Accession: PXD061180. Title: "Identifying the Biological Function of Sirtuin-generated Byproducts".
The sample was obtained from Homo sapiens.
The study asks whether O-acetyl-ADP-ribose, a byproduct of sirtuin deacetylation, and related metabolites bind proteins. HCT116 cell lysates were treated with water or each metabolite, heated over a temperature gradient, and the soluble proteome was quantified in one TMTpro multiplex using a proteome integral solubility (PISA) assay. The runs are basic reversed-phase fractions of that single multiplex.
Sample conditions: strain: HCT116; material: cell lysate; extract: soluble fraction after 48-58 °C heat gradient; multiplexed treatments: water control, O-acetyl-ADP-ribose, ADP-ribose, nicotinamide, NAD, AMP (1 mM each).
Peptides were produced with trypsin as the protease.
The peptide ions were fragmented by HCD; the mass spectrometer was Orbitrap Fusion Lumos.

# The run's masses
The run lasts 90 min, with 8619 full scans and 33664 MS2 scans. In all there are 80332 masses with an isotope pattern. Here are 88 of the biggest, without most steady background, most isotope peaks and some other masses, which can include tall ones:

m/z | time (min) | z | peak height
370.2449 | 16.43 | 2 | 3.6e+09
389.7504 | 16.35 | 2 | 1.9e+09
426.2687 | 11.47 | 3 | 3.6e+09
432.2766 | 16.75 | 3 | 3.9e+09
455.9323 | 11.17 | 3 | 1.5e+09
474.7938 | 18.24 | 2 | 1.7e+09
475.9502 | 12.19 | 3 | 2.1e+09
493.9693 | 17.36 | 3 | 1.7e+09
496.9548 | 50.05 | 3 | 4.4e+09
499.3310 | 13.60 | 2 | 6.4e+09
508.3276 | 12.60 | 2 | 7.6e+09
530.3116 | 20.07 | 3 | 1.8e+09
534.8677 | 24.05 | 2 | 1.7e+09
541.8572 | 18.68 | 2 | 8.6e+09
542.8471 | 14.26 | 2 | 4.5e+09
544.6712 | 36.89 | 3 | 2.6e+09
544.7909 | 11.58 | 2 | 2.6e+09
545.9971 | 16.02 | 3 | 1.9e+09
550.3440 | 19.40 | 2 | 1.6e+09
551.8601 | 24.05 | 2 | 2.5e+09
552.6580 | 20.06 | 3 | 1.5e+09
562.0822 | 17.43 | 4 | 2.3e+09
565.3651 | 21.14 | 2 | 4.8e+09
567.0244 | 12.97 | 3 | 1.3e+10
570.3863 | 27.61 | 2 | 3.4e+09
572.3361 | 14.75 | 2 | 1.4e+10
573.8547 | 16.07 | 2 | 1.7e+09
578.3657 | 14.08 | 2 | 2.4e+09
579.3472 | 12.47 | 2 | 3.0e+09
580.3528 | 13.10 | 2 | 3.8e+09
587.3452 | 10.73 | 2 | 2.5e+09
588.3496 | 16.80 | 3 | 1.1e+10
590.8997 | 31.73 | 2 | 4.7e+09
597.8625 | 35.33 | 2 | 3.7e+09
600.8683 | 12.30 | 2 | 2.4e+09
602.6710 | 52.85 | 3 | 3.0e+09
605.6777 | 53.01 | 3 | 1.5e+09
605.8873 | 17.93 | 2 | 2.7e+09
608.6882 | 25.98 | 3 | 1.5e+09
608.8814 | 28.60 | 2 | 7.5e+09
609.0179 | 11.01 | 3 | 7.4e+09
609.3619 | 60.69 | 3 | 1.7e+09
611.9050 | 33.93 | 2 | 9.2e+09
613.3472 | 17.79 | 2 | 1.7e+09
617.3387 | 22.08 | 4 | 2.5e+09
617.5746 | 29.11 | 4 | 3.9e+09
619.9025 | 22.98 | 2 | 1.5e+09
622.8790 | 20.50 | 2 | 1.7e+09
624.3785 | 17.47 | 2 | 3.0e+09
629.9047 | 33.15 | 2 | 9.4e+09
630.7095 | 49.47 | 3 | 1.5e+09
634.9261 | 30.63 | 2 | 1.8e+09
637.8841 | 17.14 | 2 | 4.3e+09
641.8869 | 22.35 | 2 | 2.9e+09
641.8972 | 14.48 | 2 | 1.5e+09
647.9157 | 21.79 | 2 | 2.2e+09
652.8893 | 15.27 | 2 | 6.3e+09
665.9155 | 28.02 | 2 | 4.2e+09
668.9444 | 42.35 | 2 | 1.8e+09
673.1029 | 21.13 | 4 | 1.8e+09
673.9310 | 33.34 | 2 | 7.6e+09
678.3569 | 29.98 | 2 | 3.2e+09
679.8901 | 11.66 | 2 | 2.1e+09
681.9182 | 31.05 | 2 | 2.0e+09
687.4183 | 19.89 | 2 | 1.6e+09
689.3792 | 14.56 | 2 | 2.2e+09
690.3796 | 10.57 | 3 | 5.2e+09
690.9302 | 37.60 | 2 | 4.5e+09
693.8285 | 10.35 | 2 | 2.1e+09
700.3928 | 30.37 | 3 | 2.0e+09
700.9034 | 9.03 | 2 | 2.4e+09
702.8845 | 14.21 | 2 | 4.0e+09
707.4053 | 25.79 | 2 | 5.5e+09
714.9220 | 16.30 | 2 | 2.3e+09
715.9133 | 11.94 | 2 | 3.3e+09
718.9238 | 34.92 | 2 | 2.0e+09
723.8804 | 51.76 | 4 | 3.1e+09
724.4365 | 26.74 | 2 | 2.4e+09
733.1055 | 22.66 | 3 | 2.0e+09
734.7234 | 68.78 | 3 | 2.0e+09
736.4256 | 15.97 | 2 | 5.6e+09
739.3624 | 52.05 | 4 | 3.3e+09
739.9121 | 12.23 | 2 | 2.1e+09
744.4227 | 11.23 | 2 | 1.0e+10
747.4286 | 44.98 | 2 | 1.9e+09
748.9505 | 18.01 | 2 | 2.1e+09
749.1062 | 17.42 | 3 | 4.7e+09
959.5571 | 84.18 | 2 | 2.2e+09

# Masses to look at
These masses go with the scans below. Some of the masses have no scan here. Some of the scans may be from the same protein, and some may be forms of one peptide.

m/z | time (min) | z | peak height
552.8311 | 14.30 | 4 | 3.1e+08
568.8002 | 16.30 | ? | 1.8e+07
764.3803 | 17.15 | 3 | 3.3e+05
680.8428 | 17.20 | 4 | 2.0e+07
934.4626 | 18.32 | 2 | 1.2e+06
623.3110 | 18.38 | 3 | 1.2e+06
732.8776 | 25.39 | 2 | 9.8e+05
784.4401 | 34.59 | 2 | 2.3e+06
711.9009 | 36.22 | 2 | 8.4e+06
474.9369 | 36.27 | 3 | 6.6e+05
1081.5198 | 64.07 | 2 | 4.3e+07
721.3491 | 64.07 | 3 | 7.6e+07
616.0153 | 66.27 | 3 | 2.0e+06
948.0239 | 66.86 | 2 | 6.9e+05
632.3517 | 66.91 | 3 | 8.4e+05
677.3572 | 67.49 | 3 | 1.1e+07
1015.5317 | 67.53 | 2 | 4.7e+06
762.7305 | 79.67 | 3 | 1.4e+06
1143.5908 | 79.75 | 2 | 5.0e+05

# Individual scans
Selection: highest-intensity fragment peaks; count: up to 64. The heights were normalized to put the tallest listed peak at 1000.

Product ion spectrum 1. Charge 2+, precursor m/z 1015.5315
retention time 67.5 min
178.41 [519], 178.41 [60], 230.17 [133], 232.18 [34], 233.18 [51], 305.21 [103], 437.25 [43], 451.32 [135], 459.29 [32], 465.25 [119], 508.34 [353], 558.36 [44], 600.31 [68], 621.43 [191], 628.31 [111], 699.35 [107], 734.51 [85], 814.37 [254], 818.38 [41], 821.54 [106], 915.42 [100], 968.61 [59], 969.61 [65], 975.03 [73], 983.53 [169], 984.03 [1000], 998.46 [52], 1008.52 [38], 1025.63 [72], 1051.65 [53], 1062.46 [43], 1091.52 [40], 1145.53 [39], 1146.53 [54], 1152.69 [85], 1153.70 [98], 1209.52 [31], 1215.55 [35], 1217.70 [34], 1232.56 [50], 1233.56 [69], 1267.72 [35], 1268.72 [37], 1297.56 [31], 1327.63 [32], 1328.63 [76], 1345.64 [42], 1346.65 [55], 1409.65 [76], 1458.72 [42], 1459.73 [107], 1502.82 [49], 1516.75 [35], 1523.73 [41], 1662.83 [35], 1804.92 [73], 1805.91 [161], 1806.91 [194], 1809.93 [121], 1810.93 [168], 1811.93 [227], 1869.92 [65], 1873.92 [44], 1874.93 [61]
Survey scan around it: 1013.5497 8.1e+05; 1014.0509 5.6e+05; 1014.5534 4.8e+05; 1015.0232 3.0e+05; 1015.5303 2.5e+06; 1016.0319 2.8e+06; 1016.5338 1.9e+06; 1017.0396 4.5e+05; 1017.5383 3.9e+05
Peptide: [TMTpro]-C[Carbamidomethyl]YADTM[Oxidation]FSLLGK[TMTpro]
Probability: 0.99
From: Thiopurine S-methyltransferase (TPMT, P51580)
Ions assigned:
intact tag: 305.21
a1: 437.25
y1: 451.32
b1: 465.25
y2: 508.34
a2: 600.31
y3: 621.43
b2: 628.31
b3: 699.35
y4: 734.51
b4: 814.37
y5: 821.54
b5: 915.42
y6: 968.61
y6+i: 969.61
precursor-CH4SO^2: 983.53
b6-CH4SO: 998.46
y7-CH4SO: 1051.65
b6: 1062.46
b7-CH4SO: 1145.53
b7-CH4SO+i: 1146.53
y8-CH4SO: 1152.69
y8-CH4SO+i: 1153.70
b7: 1209.52
b8-CH4SO: 1232.56
b8-CH4SO+i: 1233.56
y9-CH4SO: 1267.72
y9-CH4SO+i: 1268.72
b9-CH4SO: 1345.64
b9-CH4SO+i: 1346.65
b9: 1409.65
b10-CH4SO: 1458.72

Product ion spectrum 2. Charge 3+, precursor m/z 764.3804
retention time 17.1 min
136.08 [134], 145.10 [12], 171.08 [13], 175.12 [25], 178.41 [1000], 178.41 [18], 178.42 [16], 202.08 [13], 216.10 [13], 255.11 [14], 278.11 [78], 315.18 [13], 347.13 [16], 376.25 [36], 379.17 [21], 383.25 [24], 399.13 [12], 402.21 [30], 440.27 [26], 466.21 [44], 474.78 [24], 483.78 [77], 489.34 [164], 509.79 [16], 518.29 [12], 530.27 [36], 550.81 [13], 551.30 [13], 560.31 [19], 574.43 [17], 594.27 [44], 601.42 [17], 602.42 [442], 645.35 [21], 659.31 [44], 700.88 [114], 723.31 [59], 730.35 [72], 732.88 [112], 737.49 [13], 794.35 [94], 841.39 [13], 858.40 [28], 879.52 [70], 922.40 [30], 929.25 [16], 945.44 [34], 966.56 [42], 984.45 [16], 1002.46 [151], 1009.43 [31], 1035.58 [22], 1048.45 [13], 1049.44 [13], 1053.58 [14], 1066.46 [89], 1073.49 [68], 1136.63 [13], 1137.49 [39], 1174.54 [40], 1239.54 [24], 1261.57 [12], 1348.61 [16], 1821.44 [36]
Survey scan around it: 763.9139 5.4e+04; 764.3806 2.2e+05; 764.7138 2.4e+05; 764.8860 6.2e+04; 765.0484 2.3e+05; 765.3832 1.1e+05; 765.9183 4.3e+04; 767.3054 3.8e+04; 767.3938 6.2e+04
Peptide: [TMTpro]-ALIYNSSTAGSQAEQSGM[Oxidation]R
Probability: 0.99
From: Pleckstrin homology domain-containing family A member 7 (PLEKHA7, Q6IQ23)
Ions assigned:
Imm-Y: 136.08
y1: 175.12
internal-AGS: 216.10
y3-CH4SO: 315.18
b1: 376.25
y3: 379.17
y4-CH4SO: 402.21
y4: 466.21
b2: 489.34
y5-CH4SO: 530.27
a3: 574.43
y5: 594.27
b3: 602.42
y6-CH4SO: 659.31
y6: 723.31
y7-CH4SO: 730.35
y7: 794.35
y8-CH4SO: 858.40
b5: 879.52
y8: 922.40
y9-CH4SO: 945.44
b6: 966.56
y10-CH4SO: 1002.46
y9: 1009.43
b7-H2O: 1035.58
y10-H2O: 1048.45
y10-NH3: 1049.44
b7: 1053.58
y10: 1066.46
y11-CH4SO: 1073.49
b8-H2O: 1136.63
y11: 1137.49
y12-CH4SO: 1174.54
y13-CH4SO: 1261.57
y14-CH4SO: 1348.61

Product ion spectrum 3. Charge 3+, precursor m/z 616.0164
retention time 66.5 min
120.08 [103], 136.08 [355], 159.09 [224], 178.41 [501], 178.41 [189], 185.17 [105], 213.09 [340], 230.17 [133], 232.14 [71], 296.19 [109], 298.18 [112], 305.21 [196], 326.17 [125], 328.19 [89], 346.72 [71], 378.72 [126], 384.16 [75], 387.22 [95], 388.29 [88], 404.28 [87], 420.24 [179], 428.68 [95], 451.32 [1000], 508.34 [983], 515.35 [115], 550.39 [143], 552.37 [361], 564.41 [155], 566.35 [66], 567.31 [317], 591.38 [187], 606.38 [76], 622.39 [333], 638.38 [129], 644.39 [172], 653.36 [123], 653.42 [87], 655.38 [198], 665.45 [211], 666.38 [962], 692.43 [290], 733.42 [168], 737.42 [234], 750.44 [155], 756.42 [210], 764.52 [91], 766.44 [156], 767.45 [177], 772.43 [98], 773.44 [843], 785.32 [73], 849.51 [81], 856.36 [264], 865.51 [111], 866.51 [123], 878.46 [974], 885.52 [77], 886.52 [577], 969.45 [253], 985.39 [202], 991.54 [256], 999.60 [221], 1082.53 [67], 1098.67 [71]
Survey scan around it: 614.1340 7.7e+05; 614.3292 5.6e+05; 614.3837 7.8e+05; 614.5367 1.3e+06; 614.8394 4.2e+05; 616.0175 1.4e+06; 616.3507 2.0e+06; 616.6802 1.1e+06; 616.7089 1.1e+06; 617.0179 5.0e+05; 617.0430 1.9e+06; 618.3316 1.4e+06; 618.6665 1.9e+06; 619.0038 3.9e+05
Peptide: [TMTpro]-DFVPDIVTM[Oxidation]GK[TMTpro]
Probability: 0.99
From: Ethanolamine-phosphate phospho-lyase (ETNPPL, Q8TBG4) (or a close relative)
Ions assigned:
Imm-F: 120.08
y3-CH4SO^2: 296.19
intact tag: 305.21
internal-PDI: 326.17
y3^2: 328.19
y4-CH4SO^2: 346.72
y4^2: 378.72
b1: 420.24
y1: 451.32
y2: 508.34
b2: 567.31
y3-CH4SO: 591.38
a3: 638.38
y3: 655.38
b3: 666.38
y4-CH4SO: 692.43
y4: 756.42
b5: 878.46
b6: 991.54

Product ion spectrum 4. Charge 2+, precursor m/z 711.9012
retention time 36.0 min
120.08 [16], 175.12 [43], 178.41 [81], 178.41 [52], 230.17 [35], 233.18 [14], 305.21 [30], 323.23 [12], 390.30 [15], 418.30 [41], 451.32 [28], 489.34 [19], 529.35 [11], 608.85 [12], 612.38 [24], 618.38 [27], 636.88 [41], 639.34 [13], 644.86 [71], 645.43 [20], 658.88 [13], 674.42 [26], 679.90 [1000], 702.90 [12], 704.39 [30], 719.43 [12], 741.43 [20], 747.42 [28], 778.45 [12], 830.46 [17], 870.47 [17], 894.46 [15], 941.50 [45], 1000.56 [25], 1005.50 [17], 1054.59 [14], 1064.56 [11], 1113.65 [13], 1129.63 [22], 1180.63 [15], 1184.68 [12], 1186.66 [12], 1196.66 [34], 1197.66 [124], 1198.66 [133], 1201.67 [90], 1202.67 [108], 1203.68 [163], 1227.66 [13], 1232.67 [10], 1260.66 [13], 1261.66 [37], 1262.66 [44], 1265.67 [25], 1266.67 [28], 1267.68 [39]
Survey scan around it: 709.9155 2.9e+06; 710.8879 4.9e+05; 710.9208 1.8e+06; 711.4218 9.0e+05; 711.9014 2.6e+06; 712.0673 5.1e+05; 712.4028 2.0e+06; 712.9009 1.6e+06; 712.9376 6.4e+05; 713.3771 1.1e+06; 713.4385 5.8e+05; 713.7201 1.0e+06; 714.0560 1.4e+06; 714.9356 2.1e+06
Peptide: [TMTpro]-LAEEM[Oxidation]LGLAR
Probability: 0.90
From: Vesicle transport protein USE1 (USE1, Q9NZ43)
Ions assigned:
y1: 175.12
intact tag: 305.21
a1: 390.30
b1: 418.30
b2: 489.34
y5: 529.35
y6-CH4SO: 612.38
b3: 618.38
precursor-CH4SO^2: 679.90
precursor-H2O^2: 702.90
a4: 719.43
y7-CH4SO: 741.43
b4: 747.42
b5-CH4SO: 830.46
y8-CH4SO: 870.47
b5: 894.46
y9-CH4SO: 941.50
b7-CH4SO: 1000.56
y9: 1005.50
b7: 1064.56
b8-CH4SO: 1113.65
b9-CH4SO: 1184.68

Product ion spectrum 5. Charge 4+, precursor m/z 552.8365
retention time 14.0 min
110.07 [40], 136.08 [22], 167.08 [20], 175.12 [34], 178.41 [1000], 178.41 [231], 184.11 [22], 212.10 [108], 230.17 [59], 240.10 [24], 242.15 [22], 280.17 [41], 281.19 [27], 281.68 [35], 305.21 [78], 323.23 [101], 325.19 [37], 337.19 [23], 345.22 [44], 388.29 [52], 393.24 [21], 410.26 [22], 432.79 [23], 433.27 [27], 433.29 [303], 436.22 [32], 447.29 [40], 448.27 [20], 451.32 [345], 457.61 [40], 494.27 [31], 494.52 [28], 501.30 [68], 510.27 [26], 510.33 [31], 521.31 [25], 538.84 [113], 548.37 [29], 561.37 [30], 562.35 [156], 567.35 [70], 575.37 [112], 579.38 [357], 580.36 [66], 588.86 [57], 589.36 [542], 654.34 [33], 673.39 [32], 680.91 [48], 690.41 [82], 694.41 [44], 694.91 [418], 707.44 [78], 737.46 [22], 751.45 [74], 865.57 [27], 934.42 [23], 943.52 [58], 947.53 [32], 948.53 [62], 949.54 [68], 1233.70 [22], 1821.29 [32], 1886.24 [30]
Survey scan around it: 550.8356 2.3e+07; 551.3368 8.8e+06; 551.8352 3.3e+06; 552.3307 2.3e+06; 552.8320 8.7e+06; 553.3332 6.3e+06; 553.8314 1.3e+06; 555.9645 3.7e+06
Peptide: [TMTpro]-QK[TMTpro]PGGTPNLQQK[TMTpro]
Probability: 0.99
From: Inactive tyrosine-protein kinase PRAG1 (PRAG1, Q86YV5)
Ions assigned:
internal-PN-CO: 184.11
internal-PN: 212.10
internal-LQ: 242.15
y2-NH3^2: 281.68
intact tag: 305.21
internal-PNL: 325.19
b1: 433.27
b2^2: 433.29
y1: 451.32
b4^2: 510.33
b5^2: 538.84
y2-H2O: 561.37
y2-NH3: 562.35
y2: 579.38
b6-H2O^2: 580.36
b6^2: 589.36
y3-NH3: 690.41
b8^2: 694.91
y3: 707.44
b9^2: 751.45
b2: 865.57

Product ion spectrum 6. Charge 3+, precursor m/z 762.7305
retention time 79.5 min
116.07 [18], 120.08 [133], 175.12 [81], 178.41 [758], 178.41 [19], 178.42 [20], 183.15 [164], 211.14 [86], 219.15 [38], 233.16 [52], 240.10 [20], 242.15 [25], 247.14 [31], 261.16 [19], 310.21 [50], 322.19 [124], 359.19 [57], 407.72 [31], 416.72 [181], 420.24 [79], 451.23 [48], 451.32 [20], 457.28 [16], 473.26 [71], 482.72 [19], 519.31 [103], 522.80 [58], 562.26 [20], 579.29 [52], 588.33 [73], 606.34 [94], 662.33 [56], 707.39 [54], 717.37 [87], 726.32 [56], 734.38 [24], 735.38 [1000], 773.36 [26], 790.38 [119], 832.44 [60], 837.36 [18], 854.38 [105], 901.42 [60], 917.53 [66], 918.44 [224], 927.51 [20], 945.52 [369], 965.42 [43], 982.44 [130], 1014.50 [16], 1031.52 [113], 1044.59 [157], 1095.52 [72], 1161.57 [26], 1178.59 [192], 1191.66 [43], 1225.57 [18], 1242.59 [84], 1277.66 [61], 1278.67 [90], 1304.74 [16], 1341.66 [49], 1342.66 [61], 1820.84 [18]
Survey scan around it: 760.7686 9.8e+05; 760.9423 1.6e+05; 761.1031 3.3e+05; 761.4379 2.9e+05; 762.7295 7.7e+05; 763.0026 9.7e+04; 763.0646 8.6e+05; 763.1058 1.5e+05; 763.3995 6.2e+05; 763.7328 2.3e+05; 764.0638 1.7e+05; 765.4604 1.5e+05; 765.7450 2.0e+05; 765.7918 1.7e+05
Peptide: [TMTpro]-DVSEPIVFLQQM[Oxidation]QEFR
Probability: 0.99
From: E3 ubiquitin-protein ligase TRIM13 (TRIM13, O60858)
Ions assigned:
Imm-F: 120.08
y1: 175.12
internal-PI-CO: 183.15
internal-PI: 211.14
internal-VF-CO: 219.15
internal-FL-CO: 233.16
internal-LQ: 242.15
internal-VF: 247.14
internal-FL: 261.16
internal-PIV: 310.21
y2: 322.19
b1: 420.24
y3: 451.23
internal-PIVF: 457.28
y7-H2O^2: 482.72
b2: 519.31
y4-NH3: 562.26
y4: 579.29
b3-H2O: 588.33
b3: 606.34
y10-H2O^2: 662.33
a4: 707.39
b4-H2O: 717.37
y5: 726.32
b4: 735.38
y6-CH4SO: 790.38
b5: 832.44
y6-NH3: 837.36
y6: 854.38
a6: 917.53
y7-CH4SO: 918.44
b6-H2O: 927.51
b6: 945.52
y7-NH3: 965.42
y7: 982.44
y8-CH4SO: 1031.52
b7: 1044.59
y8: 1095.52
y9-CH4SO: 1178.59
b8: 1191.66
y9-NH3: 1225.57
y9: 1242.59
y10-CH4SO: 1277.66
y10-CH4SO+i: 1278.67
b9: 1304.74
y10: 1341.66
y10+i: 1342.66

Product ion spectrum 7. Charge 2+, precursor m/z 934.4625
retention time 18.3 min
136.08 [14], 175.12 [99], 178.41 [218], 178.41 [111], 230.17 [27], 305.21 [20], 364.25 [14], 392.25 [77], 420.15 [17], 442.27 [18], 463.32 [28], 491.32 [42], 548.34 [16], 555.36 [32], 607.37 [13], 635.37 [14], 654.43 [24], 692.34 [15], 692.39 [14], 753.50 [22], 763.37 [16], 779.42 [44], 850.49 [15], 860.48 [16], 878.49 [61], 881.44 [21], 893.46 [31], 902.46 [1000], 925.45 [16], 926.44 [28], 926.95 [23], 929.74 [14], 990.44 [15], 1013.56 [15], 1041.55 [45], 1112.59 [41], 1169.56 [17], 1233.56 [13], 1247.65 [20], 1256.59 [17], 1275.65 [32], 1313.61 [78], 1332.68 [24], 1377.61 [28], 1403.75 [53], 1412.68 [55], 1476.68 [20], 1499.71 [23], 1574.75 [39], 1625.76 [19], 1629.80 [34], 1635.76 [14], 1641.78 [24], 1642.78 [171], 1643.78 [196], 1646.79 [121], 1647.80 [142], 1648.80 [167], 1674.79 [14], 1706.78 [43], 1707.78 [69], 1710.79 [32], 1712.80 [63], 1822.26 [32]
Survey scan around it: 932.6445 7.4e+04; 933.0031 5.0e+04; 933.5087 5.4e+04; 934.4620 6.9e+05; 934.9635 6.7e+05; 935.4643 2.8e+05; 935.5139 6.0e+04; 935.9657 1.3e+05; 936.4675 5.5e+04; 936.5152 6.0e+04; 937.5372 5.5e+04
Peptide: [TMTpro]-SVGSGSVYAYGVM[Oxidation]DR
Probability: 0.99
From: Proteasome subunit beta type-5 (PSMB5, P28074)
Ions assigned:
Imm-Y: 136.08
y1: 175.12
intact tag: 305.21
a1: 364.25
b1: 392.25
y3-NH3: 420.15
a2: 463.32
b2: 491.32
b3: 548.34
a4: 607.37
b4: 635.37
y6-CH4SO: 692.34
b5: 692.39
y7-CH4SO: 763.37
b6: 779.42
a7: 850.49
b7-H2O: 860.48
b7: 878.49
precursor-CH4SO^2: 902.46
precursor-H2O^2: 925.45
y8-CH4SO: 926.44
y8: 990.44
a8: 1013.56
b8: 1041.55
b9: 1112.59
y11-CH4SO: 1169.56
y11: 1233.56
a10: 1247.65
y12-CH4SO: 1256.59
b10: 1275.65
y13-CH4SO: 1313.61
b11: 1332.68
y13: 1377.61
y14-CH4SO: 1412.68
y14: 1476.68
b14-CH4SO: 1629.80

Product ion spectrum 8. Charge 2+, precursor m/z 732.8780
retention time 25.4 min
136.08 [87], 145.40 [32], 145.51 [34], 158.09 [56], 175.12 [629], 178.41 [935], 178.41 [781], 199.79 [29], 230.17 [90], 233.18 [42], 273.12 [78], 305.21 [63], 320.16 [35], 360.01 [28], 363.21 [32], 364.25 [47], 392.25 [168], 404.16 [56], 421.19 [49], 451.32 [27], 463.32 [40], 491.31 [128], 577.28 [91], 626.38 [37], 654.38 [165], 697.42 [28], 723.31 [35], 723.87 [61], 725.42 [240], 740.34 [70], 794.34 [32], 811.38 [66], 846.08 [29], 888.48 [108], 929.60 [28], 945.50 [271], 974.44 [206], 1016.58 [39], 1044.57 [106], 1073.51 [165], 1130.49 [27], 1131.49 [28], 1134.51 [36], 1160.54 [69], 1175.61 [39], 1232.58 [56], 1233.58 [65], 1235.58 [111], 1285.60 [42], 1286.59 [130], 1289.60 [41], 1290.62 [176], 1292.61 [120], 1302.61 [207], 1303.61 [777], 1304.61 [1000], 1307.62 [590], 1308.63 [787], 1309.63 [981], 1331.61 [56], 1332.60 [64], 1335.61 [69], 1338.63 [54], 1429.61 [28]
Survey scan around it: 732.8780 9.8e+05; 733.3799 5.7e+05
Compared with scan 7, this peptide measures about 403.17 Da lighter. Shared peaks include scan 7's b1, b2 and y1. Moved by the same mass: that scan's y13 to 974.44 (y8 here), y14 to 1073.51 (y9 here).
Peptide: [TMTpro]-SVYAYGVMDR
Probability: 0.99
From: Proteasome subunit beta type-5 (PSMB5, P28074)
Ions assigned:
Imm-Y: 136.08
y1-NH3: 158.09
y1: 175.12
y2-NH3: 273.12
intact tag: 305.21
internal-YGV: 320.16
a1: 364.25
b1: 392.25
y3-NH3: 404.16
y3: 421.19
a2: 463.32
b2: 491.31
y5: 577.28
a3: 626.38
b3: 654.38
a4: 697.42
y6-NH3: 723.31
precursor-H2O^2: 723.87
b4: 725.42
y6: 740.34
y7-NH3: 794.34
y7: 811.38
b5: 888.48
b6: 945.50
y8: 974.44
a7: 1016.58
b7: 1044.57
y9: 1073.51
b8: 1175.61

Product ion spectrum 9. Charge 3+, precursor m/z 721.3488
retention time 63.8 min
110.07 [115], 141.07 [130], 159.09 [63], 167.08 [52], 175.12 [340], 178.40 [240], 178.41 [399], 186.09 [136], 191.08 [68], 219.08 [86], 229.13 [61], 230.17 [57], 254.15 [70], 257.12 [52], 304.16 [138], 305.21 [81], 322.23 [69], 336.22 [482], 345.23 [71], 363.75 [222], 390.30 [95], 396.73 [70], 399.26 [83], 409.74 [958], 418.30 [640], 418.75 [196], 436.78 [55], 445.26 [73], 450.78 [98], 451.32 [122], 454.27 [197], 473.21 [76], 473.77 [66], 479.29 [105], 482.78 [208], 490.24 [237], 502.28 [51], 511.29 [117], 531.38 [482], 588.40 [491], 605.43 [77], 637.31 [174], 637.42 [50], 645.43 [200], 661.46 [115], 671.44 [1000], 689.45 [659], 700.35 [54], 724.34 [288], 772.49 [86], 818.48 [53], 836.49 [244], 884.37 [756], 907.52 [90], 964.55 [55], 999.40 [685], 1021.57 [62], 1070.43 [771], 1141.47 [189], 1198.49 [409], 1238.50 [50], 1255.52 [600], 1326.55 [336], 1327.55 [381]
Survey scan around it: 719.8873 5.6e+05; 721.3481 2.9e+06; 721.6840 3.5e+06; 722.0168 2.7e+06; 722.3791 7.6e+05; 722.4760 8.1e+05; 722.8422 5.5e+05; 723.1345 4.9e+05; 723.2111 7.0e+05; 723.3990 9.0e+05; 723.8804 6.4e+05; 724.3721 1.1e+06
Peptide: [TMTpro]-LLGTM[Oxidation]AGGAADC[Carbamidomethyl]SFWER
Probability: 0.99
From: Proteasome subunit beta type-5 (PSMB5, P28074)
Ions assigned:
Imm-W: 159.09
y1: 175.12
internal-AGG: 186.09
internal-M[Oxidation]A-CO: 191.08
internal-M[Oxidation]A: 219.08
internal-AGGA: 257.12
y2: 304.16
intact tag: 305.21
a1: 390.30
b1: 418.30
y3-NH3: 473.21
y3: 490.24
b2: 531.38
b3: 588.40
y4: 637.31
a4: 661.46
b4-H2O: 671.44
b4: 689.45
y5: 724.34
b5-CH4SO: 772.49
b5-H2O: 818.48
b5: 836.49
y6: 884.37
b6: 907.52
b7: 964.55
y7: 999.40
b8: 1021.57
y8: 1070.43
y9: 1141.47
y10: 1198.49
y11: 1255.52
y12: 1326.55
y12+i: 1327.55

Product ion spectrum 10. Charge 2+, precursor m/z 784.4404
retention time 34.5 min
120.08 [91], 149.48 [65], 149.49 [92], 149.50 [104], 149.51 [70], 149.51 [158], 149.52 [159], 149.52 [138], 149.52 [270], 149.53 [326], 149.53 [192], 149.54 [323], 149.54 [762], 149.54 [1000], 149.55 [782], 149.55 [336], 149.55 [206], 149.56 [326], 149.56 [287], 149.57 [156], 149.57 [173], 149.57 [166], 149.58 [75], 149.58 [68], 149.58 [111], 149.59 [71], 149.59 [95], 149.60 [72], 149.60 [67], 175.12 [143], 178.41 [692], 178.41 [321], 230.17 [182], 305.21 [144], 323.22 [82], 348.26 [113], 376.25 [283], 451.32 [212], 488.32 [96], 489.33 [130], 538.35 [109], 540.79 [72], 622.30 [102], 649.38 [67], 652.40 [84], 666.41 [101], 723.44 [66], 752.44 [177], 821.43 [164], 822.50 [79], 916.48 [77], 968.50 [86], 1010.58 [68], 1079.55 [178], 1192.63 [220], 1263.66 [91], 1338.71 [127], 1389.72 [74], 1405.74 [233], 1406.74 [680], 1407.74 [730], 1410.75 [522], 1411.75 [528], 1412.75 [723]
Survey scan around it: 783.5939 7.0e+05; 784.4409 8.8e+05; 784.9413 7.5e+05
Peptide: [TMTpro]-AIYANNEISLR
Probability: 0.80
Not ruled out: something unlisted (0.20)
From: 5'-nucleotidase domain-containing protein 2 (NT5DC2, Q9H857), if the peptide is right
Ions assigned:
y1: 175.12
intact tag: 305.21
a1: 348.26
b1: 376.25
y4: 488.32
b2: 489.33
b3: 652.40
b4: 723.44
y8: 916.48
y9: 1079.55
y10: 1192.63
b9-NH3: 1263.66

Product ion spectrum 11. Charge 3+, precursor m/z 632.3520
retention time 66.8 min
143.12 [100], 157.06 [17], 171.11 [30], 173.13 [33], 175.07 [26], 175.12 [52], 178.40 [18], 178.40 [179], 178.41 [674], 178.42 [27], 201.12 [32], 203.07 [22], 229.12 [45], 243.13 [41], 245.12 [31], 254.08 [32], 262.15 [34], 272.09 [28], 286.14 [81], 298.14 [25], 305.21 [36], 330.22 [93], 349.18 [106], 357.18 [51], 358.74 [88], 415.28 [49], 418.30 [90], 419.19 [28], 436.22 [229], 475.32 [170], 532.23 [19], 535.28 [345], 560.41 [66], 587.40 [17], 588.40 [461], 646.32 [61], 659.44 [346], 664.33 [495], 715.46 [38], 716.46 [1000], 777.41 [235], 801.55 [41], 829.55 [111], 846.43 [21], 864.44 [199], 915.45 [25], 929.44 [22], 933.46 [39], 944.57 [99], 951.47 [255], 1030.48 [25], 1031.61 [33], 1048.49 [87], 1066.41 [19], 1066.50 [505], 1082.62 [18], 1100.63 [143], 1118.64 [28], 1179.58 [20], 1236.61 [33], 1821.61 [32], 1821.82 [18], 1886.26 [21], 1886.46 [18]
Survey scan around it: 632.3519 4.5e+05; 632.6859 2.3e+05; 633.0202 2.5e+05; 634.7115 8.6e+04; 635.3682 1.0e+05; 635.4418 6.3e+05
Peptide: [TMTpro]-LGLAGIDSSLEVSSSR
Probability: 0.99
From: Mediator of RNA polymerase II transcription subunit 13-like (MED13L, Q71F56)
Ions assigned:
internal-GL-CO: 143.12
internal-SS-H2O: 157.06
internal-GL: 171.11
internal-SL-CO: 173.13
internal-SS: 175.07
y1: 175.12
internal-SL: 201.12
internal-DS: 203.07
internal-ID: 229.12
internal-LE: 243.13
y2-NH3: 245.12
y2: 262.15
internal-GID: 286.14
intact tag: 305.21
y3: 349.18
internal-AGID: 357.18
b1: 418.30
y4-NH3: 419.19
y4: 436.22
b2: 475.32
y5: 535.28
a3: 560.41
b3: 588.40
y6-H2O: 646.32
b4: 659.44
y6: 664.33
b5: 716.46
y7: 777.41
a6: 801.55
b6: 829.55
y8-H2O: 846.43
y8: 864.44
y9-H2O: 933.46
b7: 944.57
y9: 951.47
b8: 1031.61
y10-H2O: 1048.49
y10: 1066.50
b9-H2O: 1100.63
b9: 1118.64
y11: 1179.58
y12: 1236.61

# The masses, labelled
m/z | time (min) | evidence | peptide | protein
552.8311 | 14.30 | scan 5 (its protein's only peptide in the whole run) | [TMTpro]-QK[TMTpro]PGGTPNLQQK[TMTpro] | PRAG1 (rests on one peptide)
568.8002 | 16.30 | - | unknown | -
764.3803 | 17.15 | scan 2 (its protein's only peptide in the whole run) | [TMTpro]-ALIYNSSTAGSQAEQSGM[Oxidation]R | PLEKHA7 (rests on one peptide)
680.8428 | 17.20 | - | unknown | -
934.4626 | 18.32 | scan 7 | [TMTpro]-SVGSGSVYAYGVM[Oxidation]DR | PSMB5
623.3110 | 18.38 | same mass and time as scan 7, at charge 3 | [TMTpro]-SVGSGSVYAYGVM[Oxidation]DR | PSMB5
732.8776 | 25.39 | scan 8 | [TMTpro]-SVYAYGVMDR | PSMB5
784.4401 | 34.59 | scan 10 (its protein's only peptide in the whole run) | [TMTpro]-AIYANNEISLR (uncertain) | NT5DC2, if the peptide is right (rests on one peptide)
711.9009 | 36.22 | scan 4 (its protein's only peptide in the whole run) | [TMTpro]-LAEEM[Oxidation]LGLAR | USE1 (rests on one peptide)
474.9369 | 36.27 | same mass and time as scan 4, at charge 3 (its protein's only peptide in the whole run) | [TMTpro]-LAEEM[Oxidation]LGLAR | USE1 (rests on one peptide)
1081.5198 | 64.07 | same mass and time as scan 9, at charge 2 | [TMTpro]-LLGTM[Oxidation]AGGAADC[Carbamidomethyl]SFWER | PSMB5
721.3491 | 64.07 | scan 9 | [TMTpro]-LLGTM[Oxidation]AGGAADC[Carbamidomethyl]SFWER | PSMB5
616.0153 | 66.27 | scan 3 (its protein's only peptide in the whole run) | [TMTpro]-DFVPDIVTM[Oxidation]GK[TMTpro] | ETNPPL (or a close relative) (rests on one peptide)
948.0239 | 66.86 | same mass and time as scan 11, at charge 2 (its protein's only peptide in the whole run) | [TMTpro]-LGLAGIDSSLEVSSSR | MED13L (rests on one peptide)
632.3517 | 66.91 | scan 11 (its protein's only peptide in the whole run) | [TMTpro]-LGLAGIDSSLEVSSSR | MED13L (rests on one peptide)
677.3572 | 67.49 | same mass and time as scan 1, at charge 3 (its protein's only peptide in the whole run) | [TMTpro]-C[Carbamidomethyl]YADTM[Oxidation]FSLLGK[TMTpro] | TPMT (rests on one peptide)
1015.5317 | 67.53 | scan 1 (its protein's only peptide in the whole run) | [TMTpro]-C[Carbamidomethyl]YADTM[Oxidation]FSLLGK[TMTpro] | TPMT (rests on one peptide)
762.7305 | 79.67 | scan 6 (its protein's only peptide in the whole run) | [TMTpro]-DVSEPIVFLQQM[Oxidation]QEFR | TRIM13 (rests on one peptide)
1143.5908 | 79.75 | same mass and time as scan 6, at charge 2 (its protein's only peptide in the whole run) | [TMTpro]-DVSEPIVFLQQM[Oxidation]QEFR | TRIM13 (rests on one peptide)

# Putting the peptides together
- Scans 7, 8 and 9: 3 peptides of Proteasome subunit beta type-5 (PSMB5, P28074). These scans cover residues 100-116 and 186-200 of its 263 residues.